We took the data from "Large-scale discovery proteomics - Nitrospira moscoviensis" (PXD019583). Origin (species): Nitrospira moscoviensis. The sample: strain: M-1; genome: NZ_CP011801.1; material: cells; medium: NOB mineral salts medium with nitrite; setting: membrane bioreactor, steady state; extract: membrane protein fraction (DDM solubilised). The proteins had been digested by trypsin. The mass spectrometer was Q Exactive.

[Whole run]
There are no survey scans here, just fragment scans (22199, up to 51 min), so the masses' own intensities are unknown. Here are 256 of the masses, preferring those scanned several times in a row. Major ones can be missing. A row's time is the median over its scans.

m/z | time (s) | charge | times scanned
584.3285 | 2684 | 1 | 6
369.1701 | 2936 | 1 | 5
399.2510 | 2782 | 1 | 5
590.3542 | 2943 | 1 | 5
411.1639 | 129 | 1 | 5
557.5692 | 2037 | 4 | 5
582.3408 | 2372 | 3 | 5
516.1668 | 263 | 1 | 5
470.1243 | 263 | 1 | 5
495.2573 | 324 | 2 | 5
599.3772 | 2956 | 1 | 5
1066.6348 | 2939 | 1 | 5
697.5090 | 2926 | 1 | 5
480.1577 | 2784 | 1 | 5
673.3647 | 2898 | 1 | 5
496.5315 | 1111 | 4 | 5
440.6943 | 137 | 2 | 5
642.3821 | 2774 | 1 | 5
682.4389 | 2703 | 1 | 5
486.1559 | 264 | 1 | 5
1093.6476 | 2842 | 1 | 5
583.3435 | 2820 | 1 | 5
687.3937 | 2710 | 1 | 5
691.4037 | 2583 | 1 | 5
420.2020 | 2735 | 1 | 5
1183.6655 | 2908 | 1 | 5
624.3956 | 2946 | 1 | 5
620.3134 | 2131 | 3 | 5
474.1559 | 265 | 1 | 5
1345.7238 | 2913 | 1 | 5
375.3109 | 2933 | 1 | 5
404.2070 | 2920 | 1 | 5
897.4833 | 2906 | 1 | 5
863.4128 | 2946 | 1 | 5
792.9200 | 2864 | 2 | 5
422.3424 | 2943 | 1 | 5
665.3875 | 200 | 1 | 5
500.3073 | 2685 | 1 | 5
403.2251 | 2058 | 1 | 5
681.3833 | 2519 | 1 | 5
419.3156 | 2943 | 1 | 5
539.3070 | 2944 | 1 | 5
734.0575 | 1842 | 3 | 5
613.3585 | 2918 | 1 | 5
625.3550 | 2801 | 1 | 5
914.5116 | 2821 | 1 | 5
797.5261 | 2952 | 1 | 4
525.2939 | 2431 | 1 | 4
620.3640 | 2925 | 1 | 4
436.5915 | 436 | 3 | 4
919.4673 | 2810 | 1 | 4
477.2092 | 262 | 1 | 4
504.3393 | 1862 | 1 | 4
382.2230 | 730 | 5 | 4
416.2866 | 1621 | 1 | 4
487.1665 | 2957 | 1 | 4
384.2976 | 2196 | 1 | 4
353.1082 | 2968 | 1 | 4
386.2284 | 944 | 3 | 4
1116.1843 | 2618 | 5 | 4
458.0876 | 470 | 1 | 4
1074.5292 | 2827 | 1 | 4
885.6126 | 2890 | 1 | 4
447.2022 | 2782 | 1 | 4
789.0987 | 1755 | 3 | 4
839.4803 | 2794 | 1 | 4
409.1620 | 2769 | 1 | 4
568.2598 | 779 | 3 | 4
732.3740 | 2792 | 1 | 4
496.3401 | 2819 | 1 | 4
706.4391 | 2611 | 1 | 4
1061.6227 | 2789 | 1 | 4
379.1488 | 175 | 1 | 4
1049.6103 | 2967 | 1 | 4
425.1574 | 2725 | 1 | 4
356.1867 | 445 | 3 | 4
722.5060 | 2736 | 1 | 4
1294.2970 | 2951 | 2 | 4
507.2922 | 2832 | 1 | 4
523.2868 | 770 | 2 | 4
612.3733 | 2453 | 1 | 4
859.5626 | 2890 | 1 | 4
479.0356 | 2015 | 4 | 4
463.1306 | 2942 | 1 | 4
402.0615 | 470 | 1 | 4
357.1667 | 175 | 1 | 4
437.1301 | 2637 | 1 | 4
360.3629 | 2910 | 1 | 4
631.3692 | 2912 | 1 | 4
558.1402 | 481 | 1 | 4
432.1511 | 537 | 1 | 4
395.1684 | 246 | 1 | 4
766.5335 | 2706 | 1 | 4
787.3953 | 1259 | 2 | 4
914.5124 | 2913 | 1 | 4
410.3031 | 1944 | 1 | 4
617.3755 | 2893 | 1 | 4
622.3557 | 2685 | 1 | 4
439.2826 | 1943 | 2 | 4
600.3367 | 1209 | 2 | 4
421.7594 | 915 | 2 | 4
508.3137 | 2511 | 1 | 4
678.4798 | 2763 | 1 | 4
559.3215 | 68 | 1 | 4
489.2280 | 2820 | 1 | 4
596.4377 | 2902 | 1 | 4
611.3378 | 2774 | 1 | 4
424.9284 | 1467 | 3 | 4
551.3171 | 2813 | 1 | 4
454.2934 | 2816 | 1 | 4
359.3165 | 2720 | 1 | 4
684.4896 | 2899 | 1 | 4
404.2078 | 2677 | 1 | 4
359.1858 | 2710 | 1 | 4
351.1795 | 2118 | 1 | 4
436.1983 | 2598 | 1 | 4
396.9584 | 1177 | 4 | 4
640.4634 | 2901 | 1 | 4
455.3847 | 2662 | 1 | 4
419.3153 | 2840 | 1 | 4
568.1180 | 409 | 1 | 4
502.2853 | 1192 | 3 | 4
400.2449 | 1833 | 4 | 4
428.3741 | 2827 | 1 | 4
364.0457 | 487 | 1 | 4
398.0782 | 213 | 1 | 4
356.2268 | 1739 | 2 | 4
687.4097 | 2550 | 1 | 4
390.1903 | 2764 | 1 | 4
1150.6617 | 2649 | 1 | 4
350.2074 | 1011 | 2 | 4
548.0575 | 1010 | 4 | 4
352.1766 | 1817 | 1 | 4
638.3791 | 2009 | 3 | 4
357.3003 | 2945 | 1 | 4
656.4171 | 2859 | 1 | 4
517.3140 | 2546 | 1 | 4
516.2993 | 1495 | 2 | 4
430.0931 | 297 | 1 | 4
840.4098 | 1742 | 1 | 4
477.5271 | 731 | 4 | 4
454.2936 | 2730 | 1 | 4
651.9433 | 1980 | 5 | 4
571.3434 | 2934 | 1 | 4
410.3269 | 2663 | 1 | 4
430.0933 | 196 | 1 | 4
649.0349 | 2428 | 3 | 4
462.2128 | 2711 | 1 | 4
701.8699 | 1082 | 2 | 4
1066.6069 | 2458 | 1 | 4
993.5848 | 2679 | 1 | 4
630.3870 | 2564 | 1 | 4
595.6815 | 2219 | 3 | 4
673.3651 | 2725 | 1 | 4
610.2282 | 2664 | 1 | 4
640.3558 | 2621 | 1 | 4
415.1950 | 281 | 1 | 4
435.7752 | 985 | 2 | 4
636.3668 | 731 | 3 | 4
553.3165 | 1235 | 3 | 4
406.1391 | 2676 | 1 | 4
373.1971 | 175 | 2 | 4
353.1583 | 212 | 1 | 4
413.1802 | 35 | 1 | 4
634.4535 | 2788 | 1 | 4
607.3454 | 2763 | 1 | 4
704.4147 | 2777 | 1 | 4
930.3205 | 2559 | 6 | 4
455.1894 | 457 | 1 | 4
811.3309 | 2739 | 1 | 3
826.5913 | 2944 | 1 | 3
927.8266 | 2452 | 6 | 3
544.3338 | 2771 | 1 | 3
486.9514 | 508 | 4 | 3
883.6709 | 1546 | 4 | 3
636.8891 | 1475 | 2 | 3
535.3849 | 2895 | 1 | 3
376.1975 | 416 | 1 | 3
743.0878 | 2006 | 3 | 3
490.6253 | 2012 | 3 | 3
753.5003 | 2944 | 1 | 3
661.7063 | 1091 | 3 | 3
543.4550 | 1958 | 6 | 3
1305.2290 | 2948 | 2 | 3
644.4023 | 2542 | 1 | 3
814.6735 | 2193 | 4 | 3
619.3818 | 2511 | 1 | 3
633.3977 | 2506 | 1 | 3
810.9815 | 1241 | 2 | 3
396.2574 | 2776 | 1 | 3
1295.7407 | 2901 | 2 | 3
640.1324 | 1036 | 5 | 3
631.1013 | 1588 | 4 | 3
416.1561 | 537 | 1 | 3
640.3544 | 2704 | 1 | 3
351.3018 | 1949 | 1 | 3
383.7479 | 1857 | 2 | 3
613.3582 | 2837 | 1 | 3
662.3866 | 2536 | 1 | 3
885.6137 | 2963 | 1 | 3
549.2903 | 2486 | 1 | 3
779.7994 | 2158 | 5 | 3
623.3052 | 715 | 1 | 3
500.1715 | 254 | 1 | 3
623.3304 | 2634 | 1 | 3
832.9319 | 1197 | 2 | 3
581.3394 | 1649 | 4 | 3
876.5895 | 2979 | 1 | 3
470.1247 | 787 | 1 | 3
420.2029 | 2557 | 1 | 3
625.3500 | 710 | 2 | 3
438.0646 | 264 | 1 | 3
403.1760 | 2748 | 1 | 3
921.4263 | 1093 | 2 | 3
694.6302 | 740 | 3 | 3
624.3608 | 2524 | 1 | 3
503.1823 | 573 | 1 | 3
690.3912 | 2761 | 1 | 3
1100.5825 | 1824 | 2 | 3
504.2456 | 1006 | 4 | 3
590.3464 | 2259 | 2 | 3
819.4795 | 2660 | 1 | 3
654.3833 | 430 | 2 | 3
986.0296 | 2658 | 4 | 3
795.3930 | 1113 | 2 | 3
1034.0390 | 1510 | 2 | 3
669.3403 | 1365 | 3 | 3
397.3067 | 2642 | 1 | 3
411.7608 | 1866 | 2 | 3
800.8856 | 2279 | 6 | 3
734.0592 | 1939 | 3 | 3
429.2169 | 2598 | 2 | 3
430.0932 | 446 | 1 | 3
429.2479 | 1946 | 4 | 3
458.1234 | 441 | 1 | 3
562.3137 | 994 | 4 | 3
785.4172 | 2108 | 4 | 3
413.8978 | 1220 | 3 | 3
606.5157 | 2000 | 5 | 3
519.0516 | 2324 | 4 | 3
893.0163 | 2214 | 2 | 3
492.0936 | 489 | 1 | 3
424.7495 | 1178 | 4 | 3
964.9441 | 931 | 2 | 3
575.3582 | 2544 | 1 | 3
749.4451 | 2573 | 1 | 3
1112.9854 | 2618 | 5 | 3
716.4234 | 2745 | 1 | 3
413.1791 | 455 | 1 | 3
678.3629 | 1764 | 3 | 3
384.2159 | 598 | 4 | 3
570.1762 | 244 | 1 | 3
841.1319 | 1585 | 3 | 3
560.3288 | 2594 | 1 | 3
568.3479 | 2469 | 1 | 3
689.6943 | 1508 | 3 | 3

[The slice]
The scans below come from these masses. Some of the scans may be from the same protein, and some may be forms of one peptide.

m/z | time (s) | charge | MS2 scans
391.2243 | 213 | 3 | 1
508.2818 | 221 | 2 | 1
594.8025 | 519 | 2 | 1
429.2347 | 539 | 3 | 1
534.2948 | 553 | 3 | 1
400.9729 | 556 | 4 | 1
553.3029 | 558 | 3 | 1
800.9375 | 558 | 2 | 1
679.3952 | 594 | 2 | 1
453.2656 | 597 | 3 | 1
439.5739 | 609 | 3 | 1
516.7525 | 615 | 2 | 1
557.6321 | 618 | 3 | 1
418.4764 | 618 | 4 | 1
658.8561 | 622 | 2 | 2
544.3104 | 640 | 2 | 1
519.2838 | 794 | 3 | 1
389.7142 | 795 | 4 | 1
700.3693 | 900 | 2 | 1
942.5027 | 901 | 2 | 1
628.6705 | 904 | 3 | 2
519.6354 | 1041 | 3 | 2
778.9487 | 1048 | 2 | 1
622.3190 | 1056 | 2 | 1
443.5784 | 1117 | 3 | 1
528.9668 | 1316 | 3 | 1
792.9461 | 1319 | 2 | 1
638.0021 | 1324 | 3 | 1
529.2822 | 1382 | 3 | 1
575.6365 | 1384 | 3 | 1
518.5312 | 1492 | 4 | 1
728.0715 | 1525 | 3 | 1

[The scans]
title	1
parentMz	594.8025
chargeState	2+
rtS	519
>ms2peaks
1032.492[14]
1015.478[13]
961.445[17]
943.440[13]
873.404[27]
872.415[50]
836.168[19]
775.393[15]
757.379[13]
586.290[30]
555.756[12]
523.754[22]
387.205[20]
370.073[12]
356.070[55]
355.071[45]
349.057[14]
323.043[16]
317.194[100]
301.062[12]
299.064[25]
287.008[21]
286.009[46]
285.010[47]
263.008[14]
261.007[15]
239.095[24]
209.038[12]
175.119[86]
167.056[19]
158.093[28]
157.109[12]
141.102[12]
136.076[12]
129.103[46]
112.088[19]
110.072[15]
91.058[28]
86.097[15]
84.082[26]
Hits:
1. RAGELETDAAR | very strong, 99%
Source protein: OmpA-like domain-containing protein (NITMOv2_2507, A0A0K2GD97)
Peak assignments: y3 317.194 | y1 175.119 | b8 872.415 | precursor-NH3(2+) 586.290 | y1-NH3 158.093 | imm R-NH3 112.088 | y9 961.445 | y7 775.393 | imm L/I 86.097 | y10 1032.492 | b9 943.440 | y10-NH3 1015.478 | b7 757.379 | y1-H2O 157.109

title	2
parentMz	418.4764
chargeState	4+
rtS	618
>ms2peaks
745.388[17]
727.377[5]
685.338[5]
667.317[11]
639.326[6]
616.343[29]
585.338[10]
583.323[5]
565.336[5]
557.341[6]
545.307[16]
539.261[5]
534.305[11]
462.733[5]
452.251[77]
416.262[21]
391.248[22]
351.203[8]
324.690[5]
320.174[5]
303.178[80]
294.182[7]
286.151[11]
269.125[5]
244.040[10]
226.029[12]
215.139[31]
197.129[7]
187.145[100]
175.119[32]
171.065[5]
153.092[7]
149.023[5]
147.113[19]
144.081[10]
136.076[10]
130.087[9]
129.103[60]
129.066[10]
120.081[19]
Hits:
1. LEQERAAKEAEIQR | very strong, 99%
Source protein: OmpA-like domain-containing protein (NITMOv2_2507, A0A0K2GD97)
Peak assignments: y2 303.178 | y1 175.119 | a2 215.139 | y5 616.343 | y3 416.262 | y6 745.388 | y4 545.307 | y2-NH3 286.151 | b6 727.377

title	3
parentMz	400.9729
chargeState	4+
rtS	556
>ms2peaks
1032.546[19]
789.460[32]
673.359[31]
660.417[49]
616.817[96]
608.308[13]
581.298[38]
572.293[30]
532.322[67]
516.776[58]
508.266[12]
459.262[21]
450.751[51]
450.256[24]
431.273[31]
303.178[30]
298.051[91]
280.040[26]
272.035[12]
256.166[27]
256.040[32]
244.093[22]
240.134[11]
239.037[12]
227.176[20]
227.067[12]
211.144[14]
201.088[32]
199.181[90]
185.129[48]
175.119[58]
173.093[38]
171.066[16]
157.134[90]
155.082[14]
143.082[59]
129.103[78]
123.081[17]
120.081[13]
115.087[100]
Hits:
1. AALLAEDQEKTKQR | very strong, 99%
Source protein: OmpA-like domain-containing protein (NITMOv2_2507, A0A0K2GD97)
Peak assignments: a2 115.087 | y10(2+) 616.817 | int LL-CO 199.181 | int AL-CO 157.134 | y4 532.322 | b2 143.082 | y1 175.119 | y8(2+) 516.776 | y7-NH3(2+) 450.751 | y5 660.417 | int AL 185.129 | y9(2+) 581.298 | int AE-CO 173.093 | y6 789.460 | int AE 201.088 | y3 431.273 | y11(2+) 673.359 | y2 303.178 | y9-H2O(2+) 572.293 | b3 256.166 | y7-H2O(2+) 450.256 | int DQ 244.093 | y7(2+) 459.262 | int LL 227.176 | y8 1032.546 | y10-NH3(2+) 608.308 | y8-NH3(2+) 508.266

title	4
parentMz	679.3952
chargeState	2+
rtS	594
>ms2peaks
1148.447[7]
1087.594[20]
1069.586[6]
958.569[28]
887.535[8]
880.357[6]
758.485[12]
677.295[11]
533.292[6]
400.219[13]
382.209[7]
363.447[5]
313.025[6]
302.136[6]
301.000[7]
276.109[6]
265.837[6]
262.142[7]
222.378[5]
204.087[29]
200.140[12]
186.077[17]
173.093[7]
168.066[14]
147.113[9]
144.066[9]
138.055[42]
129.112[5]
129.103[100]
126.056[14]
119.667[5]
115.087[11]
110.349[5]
Hits:
1. AAKEAEIQRLTK | strong, 90%
Source protein: OmpA-like domain-containing protein (NITMOv2_2507, A0A0K2GD97)
Peak assignments: y1-H2O 129.103 | y8 958.569 | y9 1087.594 | b4 400.219 | y6 758.485 | a2 115.087 | y1 147.113 | y7 887.535 | b4-H2O 382.209 | y9-H2O 1069.586

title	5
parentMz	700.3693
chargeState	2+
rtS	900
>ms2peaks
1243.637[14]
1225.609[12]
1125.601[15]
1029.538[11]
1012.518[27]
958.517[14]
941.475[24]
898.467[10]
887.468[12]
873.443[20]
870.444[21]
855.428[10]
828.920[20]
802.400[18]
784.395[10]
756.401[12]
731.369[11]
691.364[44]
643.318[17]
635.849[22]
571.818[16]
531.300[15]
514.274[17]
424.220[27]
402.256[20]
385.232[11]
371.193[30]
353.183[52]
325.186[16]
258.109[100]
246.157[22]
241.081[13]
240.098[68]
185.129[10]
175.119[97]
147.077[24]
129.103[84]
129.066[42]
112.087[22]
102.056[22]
Hits:
1. EQLAANLEEARR | very strong, 99%
Source protein: OmpA-like domain-containing protein (NITMOv2_2507, A0A0K2GD97)
Peak assignments: b2 258.109 | y1 175.119 | b2-H2O 240.098 | b3-H2O 353.183 | precursor-H2O(2+) 691.364 | b3 371.193 | y9-NH3 1012.518 | b4-H2O 424.220 | y8-NH3 941.475 | imm R-NH3 112.087 | a1 102.056 | y11(2+) 635.849 | y7-NH3 870.444 | y3 402.256 | y5-NH3 643.318 | y4-NH3 514.274 | y10(2+) 571.818 | y10-NH3 1125.601 | y4 531.300 | y8 958.517 | b2-NH3 241.081 | y7 887.468 | y6-NH3 756.401 | b11 1225.609 | y9 1029.538 | y3-NH3 385.232 | int LA 185.129

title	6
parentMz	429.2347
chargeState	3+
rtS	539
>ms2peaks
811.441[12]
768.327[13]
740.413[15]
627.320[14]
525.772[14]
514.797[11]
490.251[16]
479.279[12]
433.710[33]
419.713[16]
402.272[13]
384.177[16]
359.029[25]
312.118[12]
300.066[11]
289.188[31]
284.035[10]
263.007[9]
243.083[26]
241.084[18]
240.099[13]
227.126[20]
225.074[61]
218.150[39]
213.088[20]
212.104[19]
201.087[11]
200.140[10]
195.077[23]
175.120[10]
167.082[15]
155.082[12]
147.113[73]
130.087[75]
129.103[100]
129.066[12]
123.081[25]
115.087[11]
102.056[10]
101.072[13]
Hits:
1. QEAADRNVIAAK | very strong, 99%
Source protein: OmpA-like domain-containing protein (NITMOv2_2507, A0A0K2GD97)
Peak assignments: y1-H2O 129.103 | y1-NH3 130.087 | y1 147.113 | y2 218.150 | b8-H2O(2+) 433.710 | y3 289.188 | b2-NH3 241.084 | b9-H2O(2+) 490.251 | b7-H2O(2+) 384.177 | b10-H2O(2+) 525.772 | b2-H2O 240.099 | y4 402.272 | a1 101.072 | b7-NH3 768.327 | b3-NH3 312.118 | y9(2+) 479.279 | int EA 201.087 | y10(2+) 514.797 | y2-H2O 200.140 | imm E 102.056

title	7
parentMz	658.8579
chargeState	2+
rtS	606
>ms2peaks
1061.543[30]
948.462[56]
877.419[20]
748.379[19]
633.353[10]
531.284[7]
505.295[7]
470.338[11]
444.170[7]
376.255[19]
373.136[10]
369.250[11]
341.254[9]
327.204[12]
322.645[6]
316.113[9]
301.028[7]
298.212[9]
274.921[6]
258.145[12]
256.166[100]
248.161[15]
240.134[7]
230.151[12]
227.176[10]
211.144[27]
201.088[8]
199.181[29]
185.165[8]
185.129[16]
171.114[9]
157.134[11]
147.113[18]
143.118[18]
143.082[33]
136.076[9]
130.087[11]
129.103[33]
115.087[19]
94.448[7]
Against scan 3, this peptide measures about 284.16 Da lighter. The peaks in common include scan 3's b2 and b3. Moved by the same mass: scan 3's y3 to 147.113 (y1 here), y4 to 248.161 (y2 here), y5 to 376.255 (y3 here), y6 to 505.295 (y4 here), y8 to 748.379 (y6 here).
Hits:
1. AALLAEDQEKTK | very strong, 99%
Source protein: OmpA-like domain-containing protein (NITMOv2_2507, A0A0K2GD97)
Peak assignments: b3 256.166 | y8 948.462 | b2 143.082 | y1-H2O 129.103 | y9 1061.543 | int LL-CO 199.181 | y7 877.419 | a2 115.087 | y6 748.379 | y3 376.255 | y1 147.113 | int AL 185.129 | y2 248.161 | y2-H2O 230.151 | int EK 258.145 | y1-NH3 130.087 | b4 369.250 | int AL-CO 157.134 | y5 633.353 | int LL 227.176 | int EDQ 373.136 | int ALL 298.212 | a4 341.254 | int AED 316.113 | int AE 201.088 | y4 505.295 | int EK-H2O 240.134 | int AEDQ 444.170 | y9(2+) 531.284

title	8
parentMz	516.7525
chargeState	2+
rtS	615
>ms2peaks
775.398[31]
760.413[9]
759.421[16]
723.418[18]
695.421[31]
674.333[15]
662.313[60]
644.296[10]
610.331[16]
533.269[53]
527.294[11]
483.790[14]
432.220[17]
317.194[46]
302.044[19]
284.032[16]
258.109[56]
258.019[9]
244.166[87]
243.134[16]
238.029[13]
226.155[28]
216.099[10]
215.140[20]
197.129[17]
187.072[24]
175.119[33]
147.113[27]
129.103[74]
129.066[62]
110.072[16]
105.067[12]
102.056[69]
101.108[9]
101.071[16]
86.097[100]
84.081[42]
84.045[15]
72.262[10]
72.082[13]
Compared with scan 1, this peptide measures about 156.10 Da lighter. The peaks in common include that scan's y1, y3 and y7.
Hits:
1. AGELETDAAR | very strong, 99%
Source protein: OmpA-like domain-containing protein (NITMOv2_2507, A0A0K2GD97)
Peak assignments: imm L/I 86.097 | imm E 102.056 | b2 129.066 | y6 662.313 | b3 258.109 | y5 533.269 | y3 317.194 | y1 175.119 | y7 775.398 | int GE 187.072 | int EL-CO 215.140 | y4 432.220 | a2 101.071 | int EL 243.134 | imm E-H2O 84.045 | y6-H2O 644.296

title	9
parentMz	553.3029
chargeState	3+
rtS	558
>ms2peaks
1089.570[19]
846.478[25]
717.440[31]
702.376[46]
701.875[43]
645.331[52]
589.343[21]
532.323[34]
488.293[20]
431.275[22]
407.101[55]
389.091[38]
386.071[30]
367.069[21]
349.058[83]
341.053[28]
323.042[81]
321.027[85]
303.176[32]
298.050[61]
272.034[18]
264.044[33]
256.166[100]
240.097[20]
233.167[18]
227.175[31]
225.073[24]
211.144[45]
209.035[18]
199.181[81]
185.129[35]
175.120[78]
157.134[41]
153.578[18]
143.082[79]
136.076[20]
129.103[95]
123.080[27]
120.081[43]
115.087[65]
Compared with scan 3, the neutral mass is about 57.02 Da heavier. Recurring here: that scan's b2, b3, y1, y2, y3 and y4. Shifted by that mass, divided by the ion's charge: scan 3's y5 to 717.440, y6 to 846.478, y8 to 1089.570, y10(2+) to 645.331, y11(2+) to 701.875.
Hits:
1. AALLAEDQEK(+57.02)TKQR | weak, 50%
2. AALLAEDQEKTK(+57.02)QR | very weak, 25%
Source protein: OmpA-like domain-containing protein (NITMOv2_2507, A0A0K2GD97), if the peptide is right
Peak assignments (first sequence): b3 256.166 | b2 143.082 | y1 175.120 | a2 115.087 | y10(2+) 645.331 | y11(2+) isotope 702.376 | y11(2+) 701.875 | y4 532.323 | y2 303.176 | y5 717.440 | y6 846.478 | y3 431.275 | y8 1089.570

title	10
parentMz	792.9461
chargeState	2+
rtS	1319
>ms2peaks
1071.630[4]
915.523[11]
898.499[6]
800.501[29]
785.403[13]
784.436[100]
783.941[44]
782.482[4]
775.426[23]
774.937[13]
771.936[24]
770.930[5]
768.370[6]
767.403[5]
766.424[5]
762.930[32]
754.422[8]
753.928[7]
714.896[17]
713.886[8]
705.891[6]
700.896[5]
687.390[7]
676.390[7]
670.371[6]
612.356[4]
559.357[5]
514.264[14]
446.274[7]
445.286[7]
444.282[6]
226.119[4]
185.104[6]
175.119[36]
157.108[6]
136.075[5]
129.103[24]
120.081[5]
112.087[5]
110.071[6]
Hits:
1. (+27.99)-RLSERDQLIGTLR | strong, 85%
Source protein: OmpA-like domain-containing protein (NITMOv2_2507, A0A0K2GD97)
Peak assignments: precursor-NH3(2+) 784.436 | precursor-H2O(2+) 783.941 | y1 175.119 | y7 800.501 | b4 514.264 | y8 915.523 | y4 446.274 | b12(2+) 705.891 | a1 157.108 | y8-NH3 898.499 | b6-NH3 768.370 | b1 185.104 | b5 670.371 | y12(2+) 700.896 | y5 559.357 | imm R-NH3 112.087 | y9 1071.630

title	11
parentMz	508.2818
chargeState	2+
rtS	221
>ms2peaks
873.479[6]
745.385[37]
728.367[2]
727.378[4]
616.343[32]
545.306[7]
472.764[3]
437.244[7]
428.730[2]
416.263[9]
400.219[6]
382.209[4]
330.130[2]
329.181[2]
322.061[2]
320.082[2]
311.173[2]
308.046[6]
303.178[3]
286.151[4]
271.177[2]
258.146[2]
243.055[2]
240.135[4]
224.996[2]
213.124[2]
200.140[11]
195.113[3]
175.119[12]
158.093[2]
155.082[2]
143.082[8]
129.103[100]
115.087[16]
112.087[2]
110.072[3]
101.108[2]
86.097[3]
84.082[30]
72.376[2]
Against scan 4, the neutral mass is about 342.23 Da lighter. The peaks in common include that scan's b4. Moved by the same mass: scan 4's y6 to 416.263 (y3 here), y7 to 545.306 (y4 here), y8 to 616.343 (y5 here).
Hits:
1. AAKEAEIQR | very strong, 99%
Source protein: OmpA-like domain-containing protein (NITMOv2_2507, A0A0K2GD97)
Peak assignments: y6 745.385 | y5 616.343 | imm K-NH3 84.082 | a2 115.087 | y1 175.119 | int AK 200.140 | y3 416.263 | b2 143.082 | y7(2+) 437.244 | y4 545.306 | y7 873.479 | b4 400.219 | y6-H2O 727.378 | y2-NH3 286.151 | int KE-H2O 240.135 | b4-H2O 382.209 | imm L/I 86.097 | y2 303.178 | y8(2+) 472.764 | y7-NH3(2+) 428.730 | b3 271.177 | int EAE 330.130 | int AKE 329.181 | int KE 258.146 | imm R-NH3 112.087 | y1-NH3 158.093 | int AKE-H2O 311.173 | imm K 101.108

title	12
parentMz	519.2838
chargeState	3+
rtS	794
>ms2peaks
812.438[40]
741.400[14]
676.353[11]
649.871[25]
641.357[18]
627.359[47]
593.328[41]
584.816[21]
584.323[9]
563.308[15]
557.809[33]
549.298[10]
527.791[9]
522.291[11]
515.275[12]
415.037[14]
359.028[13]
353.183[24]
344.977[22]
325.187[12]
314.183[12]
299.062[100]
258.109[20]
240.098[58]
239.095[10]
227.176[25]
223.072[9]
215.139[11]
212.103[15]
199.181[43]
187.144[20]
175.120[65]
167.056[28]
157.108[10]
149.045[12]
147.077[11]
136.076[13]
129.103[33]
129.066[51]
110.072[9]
Relative to scan 5, the neutral mass is about 156.11 Da heavier. Shared peaks include that scan's b2 and y1. Moved by the same mass, divided by the ion's charge: that scan's y10(2+) to 649.871 (y11(2+) here).
Hits:
1. EQLAANLEEARRR | strong, 90%
Source protein: OmpA-like domain-containing protein (NITMOv2_2507, A0A0K2GD97)
Peak assignments: y1 175.120 | b2-H2O 240.098 | y10(2+) 593.328 | y9(2+) 557.809 | y11(2+) 649.871 | b3-H2O 353.183 | y10-NH3(2+) 584.816 | b2 258.109 | y11-NH3(2+) 641.357 | y8(2+) 522.291 | y9-NH3(2+) 549.298 | y1-H2O 157.108 | y10-H2O(2+) 584.323

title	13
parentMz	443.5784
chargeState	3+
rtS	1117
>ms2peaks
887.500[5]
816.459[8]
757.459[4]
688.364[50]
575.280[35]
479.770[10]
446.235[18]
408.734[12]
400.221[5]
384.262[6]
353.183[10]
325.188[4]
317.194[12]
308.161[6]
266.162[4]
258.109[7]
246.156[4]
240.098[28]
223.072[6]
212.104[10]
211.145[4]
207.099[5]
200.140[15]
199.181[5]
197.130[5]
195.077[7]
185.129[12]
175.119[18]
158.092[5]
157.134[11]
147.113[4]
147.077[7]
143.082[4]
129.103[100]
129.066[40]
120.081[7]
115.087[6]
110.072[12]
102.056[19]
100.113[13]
Hits:
1. EQLAAKLEEAAR | very strong, 99%
Source protein: OmpA-like domain-containing protein (NITMOv2_2507, A0A0K2GD97)
Peak assignments: y6 688.364 | y5 575.280 | b2-H2O 240.098 | a1 102.056 | y1 175.119 | y4 446.235 | int AK 200.140 | y3 317.194 | int LA 185.129 | y7(2+) 408.734 | int LA-CO 157.134 | y9(2+) 479.770 | b3-H2O 353.183 | y7 816.459 | b2 258.109 | int AA-CO 115.087 | int LAAK 384.262 | y8 887.500 | y7-NH3(2+) 400.221 | y1-NH3 158.092 | int AA 143.082 | y2 246.156

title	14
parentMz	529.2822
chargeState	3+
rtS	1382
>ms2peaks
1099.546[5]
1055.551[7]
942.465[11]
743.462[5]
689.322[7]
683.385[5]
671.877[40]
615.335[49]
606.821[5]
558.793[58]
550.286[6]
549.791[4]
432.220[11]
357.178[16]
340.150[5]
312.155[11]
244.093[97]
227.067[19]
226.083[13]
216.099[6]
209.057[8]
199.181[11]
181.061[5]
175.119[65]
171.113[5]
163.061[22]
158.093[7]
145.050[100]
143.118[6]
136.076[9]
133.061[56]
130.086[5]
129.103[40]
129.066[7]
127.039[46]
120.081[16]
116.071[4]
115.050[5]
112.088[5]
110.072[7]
Hits:
1. DQLIGTLRQEAADR | strong, 90%
Source protein: OmpA-like domain-containing protein (NITMOv2_2507, A0A0K2GD97)
Peak assignments: b2 244.093 | y1 175.119 | y10(2+) 558.793 | y11(2+) 615.335 | y12(2+) 671.877 | b2-NH3 227.067 | b3 357.178 | b2-H2O 226.083 | y4 432.220 | y6 689.322 | y1-NH3 158.093 | a2 216.099 | int IG-CO 143.118 | imm R-NH3 112.088 | b3-NH3 340.150 | y11-NH3(2+) 606.821 | y10-NH3 1099.546 | int IG 171.113 | y10-H2O(2+) 549.791

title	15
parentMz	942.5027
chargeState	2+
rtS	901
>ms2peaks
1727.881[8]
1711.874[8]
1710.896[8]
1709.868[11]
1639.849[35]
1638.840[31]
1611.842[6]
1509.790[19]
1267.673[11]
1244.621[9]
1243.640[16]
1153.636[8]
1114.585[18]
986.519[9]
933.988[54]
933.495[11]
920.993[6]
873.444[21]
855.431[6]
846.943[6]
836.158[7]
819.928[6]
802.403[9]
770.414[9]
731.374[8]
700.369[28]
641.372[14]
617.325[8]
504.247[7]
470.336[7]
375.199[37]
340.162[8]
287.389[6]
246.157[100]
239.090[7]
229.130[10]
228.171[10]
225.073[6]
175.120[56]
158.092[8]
Hits:
1. VKQEREQLAANLEEAR | very strong, 99%
Source protein: OmpA-like domain-containing protein (NITMOv2_2507, A0A0K2GD97)
Peak assignments: y2 246.157 | y1 175.120 | precursor-NH3(2+) 933.988 | y3 375.199 | b14 isotope 1639.849 | b14 1638.840 | y12(2+) 700.369 | y8 873.444 | b13 1509.790 | y10 1114.585 | y11 1243.640 | b5 641.372 | precursor-H2O(2+) 933.495 | b15 1709.868 | b11 1267.673 | y2-NH3 229.130 | b2 228.171 | y7 802.403 | b6 770.414 | y9 986.519 | b10 1153.636 | y6 731.374 | y5 617.325 | y1-NH3 158.092 | y4 504.247 | b15(2+) 855.431 | b15-NH3(2+) 846.943 | b14(2+) 819.928

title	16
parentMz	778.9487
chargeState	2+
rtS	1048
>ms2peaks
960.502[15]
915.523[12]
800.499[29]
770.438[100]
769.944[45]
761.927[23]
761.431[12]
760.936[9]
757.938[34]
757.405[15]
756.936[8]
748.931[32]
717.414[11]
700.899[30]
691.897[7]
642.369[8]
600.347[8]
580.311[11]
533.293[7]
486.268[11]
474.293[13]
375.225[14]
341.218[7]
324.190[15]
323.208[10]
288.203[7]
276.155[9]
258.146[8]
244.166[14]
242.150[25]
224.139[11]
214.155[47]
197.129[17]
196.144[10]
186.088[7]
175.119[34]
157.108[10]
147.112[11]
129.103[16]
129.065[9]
Against scan 10, this peptide measures about 27.99 Da lighter. Recurring here: scan 10's y1, y7, y8 and y12(2+). Shifted by that mass, divided by the ion's charge: scan 10's b4 to 486.268, b5 to 642.369, b12(2+) to 691.897.
Hits:
1. RLSERDQLIGTLR | very strong, 99%
Source protein: OmpA-like domain-containing protein (NITMOv2_2507, A0A0K2GD97)
Peak assignments: precursor-NH3(2+) 770.438 | precursor-H2O(2+) 769.944 | y1 175.119 | y12(2+) 700.899 | y7 800.499 | b6 757.405 | y8 915.523 | b4 486.268 | y1-H2O 157.108 | b5 642.369 | b12(2+) 691.897 | y2 288.203
Probable second peptide in the scan: QIVANAGGEGSVVVEK (2+, m/z 778.92): y1 147.112 | b2 242.150 | y2 276.155 | b3 341.218 | y3 375.225 | y4 474.293 | y7 717.414 | y10 960.502

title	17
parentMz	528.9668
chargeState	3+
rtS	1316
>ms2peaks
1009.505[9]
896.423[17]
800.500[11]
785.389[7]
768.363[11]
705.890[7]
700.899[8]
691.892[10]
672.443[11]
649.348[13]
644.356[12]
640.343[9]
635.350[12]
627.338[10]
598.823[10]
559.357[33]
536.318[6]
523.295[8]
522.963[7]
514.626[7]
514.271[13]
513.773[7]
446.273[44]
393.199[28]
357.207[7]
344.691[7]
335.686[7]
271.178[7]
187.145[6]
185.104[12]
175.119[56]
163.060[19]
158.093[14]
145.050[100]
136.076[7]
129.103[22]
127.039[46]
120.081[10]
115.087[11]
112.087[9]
The same neutral mass as scan 10, in a different charge state and at about the same time. Shared peaks include that scan's b1, b12(2+), y1, y4, y5, y7 and y12(2+).
Hits:
1. (+27.99)-RLSERDQLIGTLR | strong, 90%
Source protein: OmpA-like domain-containing protein (NITMOv2_2507, A0A0K2GD97)
Peak assignments: y1 175.119 | y4 446.273 | y5 559.357 | b6(2+) 393.199 | b7-NH3 896.423 | y1-NH3 158.093 | b11(2+) 649.348 | y11(2+) 644.356 | b1 185.104 | y11-H2O(2+) 635.350 | y7 800.500 | b6-NH3 768.363 | y6 672.443 | y12-H2O(2+) 691.892 | b10(2+) 598.823 | imm R-NH3 112.087 | b11-H2O(2+) 640.343 | b8-NH3 1009.505 | y12(2+) 700.899 | precursor-NH3(3+) 523.295 | b6 785.389 | y2-NH3 271.178 | b12(2+) 705.890 | b5(2+) 335.686 | precursor-H2O(3+) 522.963 | b8(2+) 513.773 | y9(2+) 536.318

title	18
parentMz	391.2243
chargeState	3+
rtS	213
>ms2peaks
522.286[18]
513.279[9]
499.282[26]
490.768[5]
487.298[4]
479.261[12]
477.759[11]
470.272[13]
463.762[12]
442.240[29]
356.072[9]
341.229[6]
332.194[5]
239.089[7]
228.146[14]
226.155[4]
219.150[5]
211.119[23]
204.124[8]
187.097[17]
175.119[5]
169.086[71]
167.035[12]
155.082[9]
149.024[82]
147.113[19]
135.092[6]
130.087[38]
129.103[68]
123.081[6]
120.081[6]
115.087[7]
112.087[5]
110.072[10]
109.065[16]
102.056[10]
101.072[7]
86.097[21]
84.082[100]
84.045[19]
Hits:
1. ARLEQERAAK | very strong, 99%
Source protein: OmpA-like domain-containing protein (NITMOv2_2507, A0A0K2GD97)
Peak assignments: imm K-NH3 84.082 | y1-H2O 129.103 | y1-NH3 130.087 | b7(2+) 442.240 | b2-NH3 211.119 | imm L/I 86.097 | imm E-H2O 84.045 | y1 147.113 | b2 228.146 | b4 470.272 | y8-H2O(2+) 463.762 | b8(2+) 477.759 | imm E 102.056 | b9(2+) 513.279 | imm Q 101.072 | b3 341.229 | imm R-NH3 112.087

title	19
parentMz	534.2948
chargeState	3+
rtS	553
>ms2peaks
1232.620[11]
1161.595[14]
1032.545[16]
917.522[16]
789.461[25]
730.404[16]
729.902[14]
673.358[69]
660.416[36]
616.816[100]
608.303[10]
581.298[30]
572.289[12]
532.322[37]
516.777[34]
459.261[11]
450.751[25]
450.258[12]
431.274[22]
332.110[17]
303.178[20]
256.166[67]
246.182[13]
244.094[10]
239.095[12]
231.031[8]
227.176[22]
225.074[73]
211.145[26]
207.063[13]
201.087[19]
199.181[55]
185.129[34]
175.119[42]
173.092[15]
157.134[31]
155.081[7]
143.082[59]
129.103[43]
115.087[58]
Same neutral mass as scan 3, in a different charge state and at about the same time. The peaks in common include that scan's y5, y6, y7(2+), y8, y8(2+), y9(2+), y10(2+) and y11(2+).
Hits:
1. AALLAEDQEKTKQR | very strong, 99%
Source protein: OmpA-like domain-containing protein (NITMOv2_2507, A0A0K2GD97)
Peak assignments: y10(2+) 616.816 | y11(2+) 673.358 | b3 256.166 | b2 143.082 | a2 115.087 | int LL-CO 199.181 | y1 175.119 | y4 532.322 | y5 660.416 | int AL 185.129 | y8(2+) 516.777 | int AL-CO 157.134 | y9(2+) 581.298 | y6 789.461 | y7-NH3(2+) 450.751 | y3 431.274 | int LL 227.176 | y2 303.178 | int AE 201.087 | y12(2+) isotope 730.404 | y7 917.522 | y8 1032.545 | int AE-CO 173.092 | y12(2+) 729.902 | y9 1161.595 | y9-H2O(2+) 572.289 | y7-H2O(2+) 450.258 | y10 1232.620 | y7(2+) 459.261 | int DQ 244.094 | y10-NH3(2+) 608.303

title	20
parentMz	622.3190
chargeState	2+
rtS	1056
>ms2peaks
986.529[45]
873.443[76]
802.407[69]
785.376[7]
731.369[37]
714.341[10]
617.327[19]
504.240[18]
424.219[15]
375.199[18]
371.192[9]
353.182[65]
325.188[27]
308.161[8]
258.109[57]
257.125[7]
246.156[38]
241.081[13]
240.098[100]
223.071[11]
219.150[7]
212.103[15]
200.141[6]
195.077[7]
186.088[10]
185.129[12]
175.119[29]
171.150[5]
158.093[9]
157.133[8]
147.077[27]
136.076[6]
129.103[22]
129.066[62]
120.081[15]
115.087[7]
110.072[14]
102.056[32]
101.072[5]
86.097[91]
Relative to scan 5, this peptide measures about 156.10 Da lighter. Shared peaks include scan 5's b2, b3 and y1. Shifted by that mass: that scan's y3 to 246.156 (y2 here), y4 to 375.199 (y3 here), y7 to 731.369 (y6 here), y8 to 802.407 (y7 here), y9 to 873.443 (y8 here).
Hits:
1. EQLAANLEEAR | very strong, 99%
Source protein: OmpA-like domain-containing protein (NITMOv2_2507, A0A0K2GD97)
Peak assignments: b2-H2O 240.098 | imm L/I 86.097 | y8 873.443 | y7 802.407 | b3-H2O 353.182 | b2 258.109 | y9 986.529 | y2 246.156 | y6 731.369 | a1 102.056 | y1 175.119 | y5 617.327 | y4 504.240 | y3 375.199 | b4-H2O 424.219 | b2-NH3 241.081 | int LA 185.129 | y6-NH3 714.341 | int AN 186.088 | b3 371.192 | y1-NH3 158.093 | int LA-CO 157.133 | y7-NH3 785.376 | int AAN 257.125 | imm Q 101.072

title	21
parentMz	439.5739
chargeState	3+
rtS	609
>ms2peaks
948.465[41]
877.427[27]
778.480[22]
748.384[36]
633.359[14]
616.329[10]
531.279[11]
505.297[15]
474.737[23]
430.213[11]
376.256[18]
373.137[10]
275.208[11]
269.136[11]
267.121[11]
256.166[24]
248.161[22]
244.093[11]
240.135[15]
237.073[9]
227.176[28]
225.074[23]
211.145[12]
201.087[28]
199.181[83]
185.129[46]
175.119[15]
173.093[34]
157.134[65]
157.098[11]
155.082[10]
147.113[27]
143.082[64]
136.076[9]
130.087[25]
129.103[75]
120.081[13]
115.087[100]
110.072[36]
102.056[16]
The same neutral mass as scan 7, in a different charge state and at about the same time. The peaks in common include scan 7's y2, y3, y4, y5, y6, y7, y8 and y9(2+).
Hits:
1. AALLAEDQEKTK | very strong, 99%
Source protein: OmpA-like domain-containing protein (NITMOv2_2507, A0A0K2GD97)
Peak assignments: a2 115.087 | int LL-CO 199.181 | y1-H2O 129.103 | int AL-CO 157.134 | b2 143.082 | int AL 185.129 | y8 948.465 | y6 748.384 | int AE-CO 173.093 | int LL 227.176 | int AE 201.087 | y1 147.113 | y7 877.427 | y1-NH3 130.087 | b3 256.166 | y8(2+) 474.737 | y2 248.161 | y3 376.256 | imm E 102.056 | y4 505.297 | y5 633.359 | y7-H2O(2+) 430.213 | int DQ 244.093 | y9(2+) 531.279 | int EDQ 373.137 | y5-NH3 616.329

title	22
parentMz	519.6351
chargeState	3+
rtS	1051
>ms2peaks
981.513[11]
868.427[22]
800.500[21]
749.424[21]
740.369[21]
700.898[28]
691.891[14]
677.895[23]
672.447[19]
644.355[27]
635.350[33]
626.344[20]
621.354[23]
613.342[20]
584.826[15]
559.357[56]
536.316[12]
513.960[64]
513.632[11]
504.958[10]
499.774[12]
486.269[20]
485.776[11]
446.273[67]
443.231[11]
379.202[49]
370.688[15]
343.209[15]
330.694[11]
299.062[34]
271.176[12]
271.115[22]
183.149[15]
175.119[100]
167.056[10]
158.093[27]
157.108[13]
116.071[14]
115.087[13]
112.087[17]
The same neutral mass as scan 16, at another charge and at about the same time. Shared peaks include that scan's b4, b12(2+), y1, y7 and y12(2+).
Hits:
1. RLSERDQLIGTLR | very strong, 99%
Source protein: OmpA-like domain-containing protein (NITMOv2_2507, A0A0K2GD97)
Peak assignments: y1 175.119 | y4 446.273 | precursor-NH3(3+) 513.960 | y5 559.357 | b6(2+) 379.202 | b11(2+) 635.350 | y12(2+) 700.898 | y1-NH3 158.093 | y11(2+) 644.355 | b7-NH3 868.427 | b6-NH3 740.369 | y7 800.500 | b4 486.269 | b11-H2O(2+) 626.344 | y6 672.447 | imm R-NH3 112.087 | b6-NH3(2+) 370.688 | b10(2+) 584.826 | b12(2+) 691.891 | y1-H2O 157.108 | y2-NH3 271.176 | y9(2+) 536.316 | b8(2+) 499.774 | b7(2+) 443.231 | b8-NH3 981.513 | precursor-H2O(3+) 513.632

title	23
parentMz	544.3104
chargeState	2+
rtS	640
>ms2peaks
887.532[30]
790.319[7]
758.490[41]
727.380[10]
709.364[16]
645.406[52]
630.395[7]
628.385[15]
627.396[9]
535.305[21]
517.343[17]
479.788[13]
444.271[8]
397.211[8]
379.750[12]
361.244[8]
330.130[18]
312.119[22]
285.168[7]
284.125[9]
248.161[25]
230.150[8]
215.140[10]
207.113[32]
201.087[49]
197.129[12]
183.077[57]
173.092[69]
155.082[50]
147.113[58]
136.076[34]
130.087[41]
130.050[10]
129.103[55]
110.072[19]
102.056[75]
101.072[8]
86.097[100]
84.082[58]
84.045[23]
Compared with scan 4, this peptide measures about 270.17 Da lighter. Recurring here: scan 4's y1, y6 and y7.
Hits:
1. EAEIQRLTK | very strong, 99%
Source protein: OmpA-like domain-containing protein (NITMOv2_2507, A0A0K2GD97)
Peak assignments: imm L/I 86.097 | a1 102.056 | a2 173.092 | y1 147.113 | imm K-NH3 84.082 | b2-H2O 183.077 | y1-H2O 129.103 | y5 645.406 | b2 201.087 | y1-NH3 130.087 | y6 758.490 | y7 887.532 | y2 248.161 | imm E-H2O 84.045 | b3-H2O 312.119 | precursor-H2O(2+) 535.305 | b3 330.130 | y4 517.343 | b6-H2O 709.364 | y5-NH3 628.385 | y8(2+) 479.788 | int LT-H2O 197.129 | y6(2+) 379.750 | b6 727.380 | int LT 215.140 | y5-H2O 627.396 | y7(2+) 444.271 | imm Q 101.072 | y2-H2O 230.150 | y3 361.244 | int QR 285.168

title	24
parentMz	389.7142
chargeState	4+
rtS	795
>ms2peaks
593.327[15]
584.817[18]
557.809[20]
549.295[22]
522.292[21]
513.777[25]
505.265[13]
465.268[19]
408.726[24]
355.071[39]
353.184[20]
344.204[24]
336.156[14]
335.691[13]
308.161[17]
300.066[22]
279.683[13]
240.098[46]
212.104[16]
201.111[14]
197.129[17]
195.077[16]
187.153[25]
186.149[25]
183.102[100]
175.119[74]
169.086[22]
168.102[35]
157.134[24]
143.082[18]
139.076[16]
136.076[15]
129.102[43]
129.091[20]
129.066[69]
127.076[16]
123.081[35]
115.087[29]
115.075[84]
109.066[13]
The same neutral mass as scan 12, at another charge and at about the same time. Recurring here: that scan's y1, y8(2+), y9(2+) and y10(2+).
Hits:
1. EQLAANLEEARRR | very strong, 99%
Source protein: OmpA-like domain-containing protein (NITMOv2_2507, A0A0K2GD97)
Peak assignments: y1 175.119 | b2-H2O 240.098 | y8-NH3(2+) 513.777 | y6(2+) 408.726 | y5(2+) 344.204 | y9-NH3(2+) 549.295 | y8(2+) 522.292 | b3-H2O 353.184 | y9(2+) 557.809 | y7(2+) 465.268 | y10-NH3(2+) 584.817 | y10(2+) 593.327 | y4(2+) 279.683 | y5-NH3(2+) 335.691

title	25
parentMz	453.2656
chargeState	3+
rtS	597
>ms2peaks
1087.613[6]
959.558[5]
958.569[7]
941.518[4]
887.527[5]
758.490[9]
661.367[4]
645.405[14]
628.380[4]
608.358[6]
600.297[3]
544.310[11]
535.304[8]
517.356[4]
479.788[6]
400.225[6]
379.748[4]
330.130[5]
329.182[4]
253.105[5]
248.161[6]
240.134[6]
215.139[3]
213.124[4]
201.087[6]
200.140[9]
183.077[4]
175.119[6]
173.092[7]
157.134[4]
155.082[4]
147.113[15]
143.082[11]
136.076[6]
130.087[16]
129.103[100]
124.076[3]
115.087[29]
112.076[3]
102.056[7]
Same neutral mass as scan 4, in a different charge state and at about the same time. The peaks in common include scan 4's y1, y6, y7, y8 and y9.
Hits:
1. AAKEAEIQRLTK | very strong, 99%
Source protein: OmpA-like domain-containing protein (NITMOv2_2507, A0A0K2GD97)
Peak assignments: y1-H2O 129.103 | a2 115.087 | y1-NH3 130.087 | y1 147.113 | y5 645.405 | y9(2+) 544.310 | b2 143.082 | int AK 200.140 | y6 758.490 | y9-H2O(2+) 535.304 | imm E 102.056 | int EA-CO 173.092 | y8 958.569 | y8(2+) 479.788 | y2 248.161 | y10(2+) 608.358 | int EA 201.087 | y9 1087.613 | y7 887.527 | int EAE 330.130 | int EA-H2O 183.077 | int AKE 329.182 | y5-NH3 628.380 | y6(2+) 379.748 | int LT 215.139 | b6 600.297

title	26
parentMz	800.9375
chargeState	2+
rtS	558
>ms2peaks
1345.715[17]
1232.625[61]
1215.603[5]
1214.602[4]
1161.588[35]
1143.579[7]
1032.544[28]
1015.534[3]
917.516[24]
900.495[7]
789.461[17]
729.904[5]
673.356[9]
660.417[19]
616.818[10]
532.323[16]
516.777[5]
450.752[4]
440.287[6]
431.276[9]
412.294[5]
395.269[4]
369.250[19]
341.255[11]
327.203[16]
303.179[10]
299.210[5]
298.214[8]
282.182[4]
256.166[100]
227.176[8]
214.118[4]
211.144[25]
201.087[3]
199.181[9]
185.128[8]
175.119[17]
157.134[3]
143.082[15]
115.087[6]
The same neutral mass as scan 3, in a different charge state and at about the same time. The peaks in common include scan 3's y3, y4, y5, y6, y8, y8(2+), y10(2+) and y11(2+).
Hits:
1. AALLAEDQEKTKQR | very strong, 99%
Source protein: OmpA-like domain-containing protein (NITMOv2_2507, A0A0K2GD97)
Peak assignments: b3 256.166 | y10 1232.625 | y9 1161.588 | y8 1032.544 | y7 917.516 | y5 660.417 | b4 369.250 | y11 1345.715 | y1 175.119 | y6 789.461 | y4 532.323 | b2 143.082 | a4 341.255 | y2 303.179 | y10(2+) 616.818 | y11(2+) 673.356 | int LL-CO 199.181 | y3 431.276 | int ALL 298.214 | int AL 185.128 | int LL 227.176 | y9-H2O 1143.579 | y7-NH3 900.495 | a2 115.087 | b5 440.287 | y12(2+) 729.904 | y10-NH3 1215.603 | a5 412.294 | y8(2+) 516.777 | y10-H2O 1214.602 | y7-NH3(2+) 450.752 | int AE 201.087 | int AL-CO 157.134

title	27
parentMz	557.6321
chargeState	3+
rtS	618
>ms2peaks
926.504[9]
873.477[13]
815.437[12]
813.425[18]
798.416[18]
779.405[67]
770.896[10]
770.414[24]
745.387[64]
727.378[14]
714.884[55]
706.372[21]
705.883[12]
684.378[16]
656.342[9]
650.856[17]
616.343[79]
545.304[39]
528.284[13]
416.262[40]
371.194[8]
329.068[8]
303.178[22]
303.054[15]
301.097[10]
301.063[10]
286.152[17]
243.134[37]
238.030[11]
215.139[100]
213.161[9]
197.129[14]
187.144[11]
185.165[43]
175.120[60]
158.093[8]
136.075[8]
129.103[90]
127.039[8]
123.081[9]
Same neutral mass as scan 2, in a different charge state and at about the same time. Recurring here: that scan's b6, y1, y2, y3, y4, y5 and y6.
Hits:
1. LEQERAAKEAEIQR | very strong, 99%
Source protein: OmpA-like domain-containing protein (NITMOv2_2507, A0A0K2GD97)
Peak assignments: a2 215.139 | y5 616.343 | y13(2+) 779.405 | y6 745.387 | y1 175.120 | y12(2+) 714.884 | y3 416.262 | y4 545.304 | b2 243.134 | a7 770.414 | y2 303.178 | y12-NH3(2+) 706.372 | b7 798.416 | y11(2+) 650.856 | y2-NH3 286.152 | b6 727.378 | y7 873.477 | b9(2+) 528.284 | y12-H2O(2+) 705.883 | y13-NH3(2+) 770.896 | b5 656.342 | b8 926.504 | b3 371.194 | y1-NH3 158.093

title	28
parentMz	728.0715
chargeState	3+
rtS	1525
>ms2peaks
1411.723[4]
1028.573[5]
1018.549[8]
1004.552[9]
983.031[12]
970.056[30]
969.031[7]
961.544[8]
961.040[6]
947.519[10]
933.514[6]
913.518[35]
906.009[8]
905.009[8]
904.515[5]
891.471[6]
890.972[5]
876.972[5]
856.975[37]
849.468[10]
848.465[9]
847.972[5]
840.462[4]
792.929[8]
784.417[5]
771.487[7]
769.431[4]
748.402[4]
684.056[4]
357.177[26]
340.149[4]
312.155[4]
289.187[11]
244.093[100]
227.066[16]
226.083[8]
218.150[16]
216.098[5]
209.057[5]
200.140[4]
Compared with scan 14, this peptide measures about 596.37 Da heavier. Shared peaks include that scan's b2 and b3. Shifted by that mass, divided by the ion's charge: that scan's y1 to 771.487 (y7 here), y10(2+) to 856.975 (y16(2+) here), y11(2+) to 913.518 (y17(2+) here), y12(2+) to 970.056 (y18(2+) here).
Hits:
1. DQLIGTLRQEAADRNVIAAK | very strong, 99%
Source protein: OmpA-like domain-containing protein (NITMOv2_2507, A0A0K2GD97)
Peak assignments: b2 244.093 | y16(2+) 856.975 | y17(2+) 913.518 | y18(2+) 970.056 | b3 357.177 | b2-NH3 227.066 | y2 218.150 | b18(2+) 983.031 | y3 289.187 | b17(2+) 947.519 | y16-NH3(2+) 848.465 | b2-H2O 226.083 | b19(2+) 1018.549 | y17-NH3(2+) 905.009 | y18-NH3(2+) 961.544 | y7 771.487 | b16(2+) isotope 891.471 | a2 216.098 | y16-H2O(2+) 847.972 | b14(2+) 784.417 | b16(2+) 890.972 | y17-H2O(2+) 904.515 | y14-NH3(2+) 769.431 | y2-H2O 200.140 | b3-NH3 340.149 | b13 1411.723

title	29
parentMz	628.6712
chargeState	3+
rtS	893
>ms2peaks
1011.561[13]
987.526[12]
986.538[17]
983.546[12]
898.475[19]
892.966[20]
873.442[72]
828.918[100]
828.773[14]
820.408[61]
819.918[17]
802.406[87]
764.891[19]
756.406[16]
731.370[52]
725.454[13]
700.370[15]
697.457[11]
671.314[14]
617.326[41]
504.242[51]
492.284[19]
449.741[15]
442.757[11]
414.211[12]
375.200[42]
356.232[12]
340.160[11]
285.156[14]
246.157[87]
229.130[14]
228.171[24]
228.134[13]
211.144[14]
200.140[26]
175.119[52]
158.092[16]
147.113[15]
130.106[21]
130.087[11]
Same neutral mass as scan 15, in a different charge state and at about the same time. Shared peaks include that scan's y2, y3, y4, y5, y6, y7, y8 and y12(2+).
Hits:
1. VKQEREQLAANLEEAR | very strong, 99%
Source protein: OmpA-like domain-containing protein (NITMOv2_2507, A0A0K2GD97)
Peak assignments: y14(2+) 828.918 | y7 802.406 | y2 246.157 | y8 873.442 | y14-NH3(2+) 820.408 | y6 731.370 | y1 175.119 | y4 504.242 | y3 375.200 | y5 617.326 | int NL-CO 200.140 | b2 228.171 | y15(2+) 892.966 | b7 898.475 | y13(2+) 764.891 | y1-NH3 158.092 | y12(2+) 700.370 | b7(2+) 449.741 | b2-NH3 211.144 | y2-NH3 229.130 | b8 1011.561 | int NL 228.134 | int QER 414.211 | b3 356.232

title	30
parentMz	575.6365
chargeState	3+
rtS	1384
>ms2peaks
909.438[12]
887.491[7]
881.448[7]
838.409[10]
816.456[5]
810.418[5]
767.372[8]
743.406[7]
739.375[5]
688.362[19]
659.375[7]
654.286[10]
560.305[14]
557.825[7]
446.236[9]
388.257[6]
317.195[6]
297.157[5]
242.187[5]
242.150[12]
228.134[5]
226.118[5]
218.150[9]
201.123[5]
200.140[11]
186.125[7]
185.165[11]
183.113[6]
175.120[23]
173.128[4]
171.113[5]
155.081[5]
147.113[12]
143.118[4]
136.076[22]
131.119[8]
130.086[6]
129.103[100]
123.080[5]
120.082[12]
Relative to scan 13, this peptide measures about 396.17 Da heavier. The peaks in common include that scan's y1, y3, y4, y6, y7 and y8. Moved by the same mass: scan 13's b2 to 654.286 (b5 here).
Hits:
1. (-17.03)-QEREQLAAKLEEAAR | very strong, 99%
Source protein: OmpA-like domain-containing protein (NITMOv2_2507, A0A0K2GD97)
Peak assignments: y1 175.120 | y6 688.362 | b8 909.438 | b7 838.409 | b5 654.286 | y4 446.236 | b6 767.372 | y8 887.491 | a8 881.448 | y3 317.195 | y7 816.456 | a6 739.375

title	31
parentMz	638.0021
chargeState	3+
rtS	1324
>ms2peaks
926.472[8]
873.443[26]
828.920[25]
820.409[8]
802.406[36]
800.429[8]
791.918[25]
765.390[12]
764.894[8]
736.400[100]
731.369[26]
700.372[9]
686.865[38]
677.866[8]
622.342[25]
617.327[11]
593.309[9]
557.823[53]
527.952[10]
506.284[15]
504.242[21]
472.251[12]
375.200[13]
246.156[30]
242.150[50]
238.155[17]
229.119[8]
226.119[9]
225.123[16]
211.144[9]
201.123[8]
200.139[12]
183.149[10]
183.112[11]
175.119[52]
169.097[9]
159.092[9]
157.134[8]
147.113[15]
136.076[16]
Relative to scan 29, the neutral mass is about 27.99 Da heavier. Shared peaks include that scan's y4, y5, y6, y7, y8, y12(2+), y13(2+) and y14(2+). Moved by the same mass: that scan's b7 to 926.472.
Hits:
1. (+27.99)-VKQEREQLAANLEEAR | strong, 85%
Source protein: OmpA-like domain-containing protein (NITMOv2_2507, A0A0K2GD97)
Peak assignments: y1 175.119 | y7 802.406 | y2 246.156 | y6 731.369 | y8 873.443 | y14(2+) 828.920 | y4 504.242 | b2-H2O 238.155 | y3 375.200 | y13(2+) isotope 765.390 | y5 617.327 | y12(2+) 700.372 | y14-NH3(2+) 820.409 | y13(2+) 764.894 | b7 926.472

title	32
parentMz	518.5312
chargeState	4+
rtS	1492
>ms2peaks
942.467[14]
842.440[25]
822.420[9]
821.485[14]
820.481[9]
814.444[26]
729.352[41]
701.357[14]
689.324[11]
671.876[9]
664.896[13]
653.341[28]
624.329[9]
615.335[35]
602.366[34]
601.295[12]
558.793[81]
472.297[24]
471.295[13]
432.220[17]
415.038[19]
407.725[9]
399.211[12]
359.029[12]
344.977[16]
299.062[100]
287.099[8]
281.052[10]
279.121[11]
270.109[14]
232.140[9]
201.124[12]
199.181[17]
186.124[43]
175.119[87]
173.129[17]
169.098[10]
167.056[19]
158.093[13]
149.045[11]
Compared with scan 14, the neutral mass is about 485.27 Da heavier. Recurring here: that scan's y1, y4, y6, y10(2+), y11(2+) and y12(2+). Shifted by that mass: scan 14's b2 to 729.352 (b6 here), b3 to 842.440 (b7 here).
Hits:
1. LSERDQLIGTLRQEAADR | very strong, 99%
Source protein: OmpA-like domain-containing protein (NITMOv2_2507, A0A0K2GD97)
Peak assignments: y1 175.119 | y10(2+) 558.793 | b6 729.352 | y11(2+) 615.335 | y17(3+) 653.341 | a7 814.444 | b7 842.440 | a2 173.129 | y4 432.220 | a6 701.357 | y1-NH3 158.093 | b5 601.295 | b2 201.124 | y6 689.324 | y16(3+) 624.329 | y12(2+) 671.876

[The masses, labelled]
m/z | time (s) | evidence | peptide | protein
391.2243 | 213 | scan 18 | ARLEQERAAK | OmpA-like domain-containing protein (A0A0K2GD97)
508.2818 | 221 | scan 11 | AAKEAEIQR | OmpA-like domain-containing protein (A0A0K2GD97)
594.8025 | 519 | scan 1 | RAGELETDAAR | OmpA-like domain-containing protein (A0A0K2GD97)
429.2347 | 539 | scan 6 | QEAADRNVIAAK | OmpA-like domain-containing protein (A0A0K2GD97)
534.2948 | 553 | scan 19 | AALLAEDQEKTKQR | OmpA-like domain-containing protein (A0A0K2GD97)
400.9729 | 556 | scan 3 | AALLAEDQEKTKQR | OmpA-like domain-containing protein (A0A0K2GD97)
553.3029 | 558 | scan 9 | AALLAEDQEK(+57.02)TKQR (uncertain) | OmpA-like domain-containing protein (A0A0K2GD97), if the peptide is right
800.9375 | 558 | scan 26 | AALLAEDQEKTKQR | OmpA-like domain-containing protein (A0A0K2GD97)
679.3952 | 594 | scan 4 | AAKEAEIQRLTK | OmpA-like domain-containing protein (A0A0K2GD97)
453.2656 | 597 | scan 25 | AAKEAEIQRLTK | OmpA-like domain-containing protein (A0A0K2GD97)
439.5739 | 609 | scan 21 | AALLAEDQEKTK | OmpA-like domain-containing protein (A0A0K2GD97)
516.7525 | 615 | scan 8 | AGELETDAAR | OmpA-like domain-containing protein (A0A0K2GD97)
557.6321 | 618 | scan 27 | LEQERAAKEAEIQR | OmpA-like domain-containing protein (A0A0K2GD97)
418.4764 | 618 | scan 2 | LEQERAAKEAEIQR | OmpA-like domain-containing protein (A0A0K2GD97)
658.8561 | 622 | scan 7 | AALLAEDQEKTK | OmpA-like domain-containing protein (A0A0K2GD97)
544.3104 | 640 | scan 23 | EAEIQRLTK | OmpA-like domain-containing protein (A0A0K2GD97)
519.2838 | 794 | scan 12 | EQLAANLEEARRR | OmpA-like domain-containing protein (A0A0K2GD97)
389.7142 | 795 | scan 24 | EQLAANLEEARRR | OmpA-like domain-containing protein (A0A0K2GD97)
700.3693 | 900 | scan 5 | EQLAANLEEARR | OmpA-like domain-containing protein (A0A0K2GD97)
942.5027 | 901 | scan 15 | VKQEREQLAANLEEAR | OmpA-like domain-containing protein (A0A0K2GD97)
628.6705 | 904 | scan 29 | VKQEREQLAANLEEAR | OmpA-like domain-containing protein (A0A0K2GD97)
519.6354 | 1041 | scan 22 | RLSERDQLIGTLR | OmpA-like domain-containing protein (A0A0K2GD97)
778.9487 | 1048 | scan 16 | RLSERDQLIGTLR | OmpA-like domain-containing protein (A0A0K2GD97)
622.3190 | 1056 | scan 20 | EQLAANLEEAR | OmpA-like domain-containing protein (A0A0K2GD97)
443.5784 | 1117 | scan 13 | EQLAAKLEEAAR | OmpA-like domain-containing protein (A0A0K2GD97)
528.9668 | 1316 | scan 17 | (+27.99)-RLSERDQLIGTLR | OmpA-like domain-containing protein (A0A0K2GD97)
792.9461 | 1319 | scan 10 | (+27.99)-RLSERDQLIGTLR | OmpA-like domain-containing protein (A0A0K2GD97)
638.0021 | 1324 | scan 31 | (+27.99)-VKQEREQLAANLEEAR | OmpA-like domain-containing protein (A0A0K2GD97)
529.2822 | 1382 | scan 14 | DQLIGTLRQEAADR | OmpA-like domain-containing protein (A0A0K2GD97)
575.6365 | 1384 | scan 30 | (-17.03)-QEREQLAAKLEEAAR | OmpA-like domain-containing protein (A0A0K2GD97)
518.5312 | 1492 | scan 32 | LSERDQLIGTLRQEAADR | OmpA-like domain-containing protein (A0A0K2GD97)
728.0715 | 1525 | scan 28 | DQLIGTLRQEAADRNVIAAK | OmpA-like domain-containing protein (A0A0K2GD97)

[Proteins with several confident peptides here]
- Scans 1, 2, 3, 4, 5, 6, 7, 8, 10, 11, 12, 13, 14, 15, 16, 17, 18, 19, 20, 21, 22, 23, 24, 25, 26, 27, 28, 29, 30, 31 and 32: 20 peptides of OmpA-like domain-containing protein (NITMOv2_2507, A0A0K2GD97). These scans cover residues 221-231, 238-276, 296-328 and 337-355 of its 513 residues. Scan 9 may belong here too.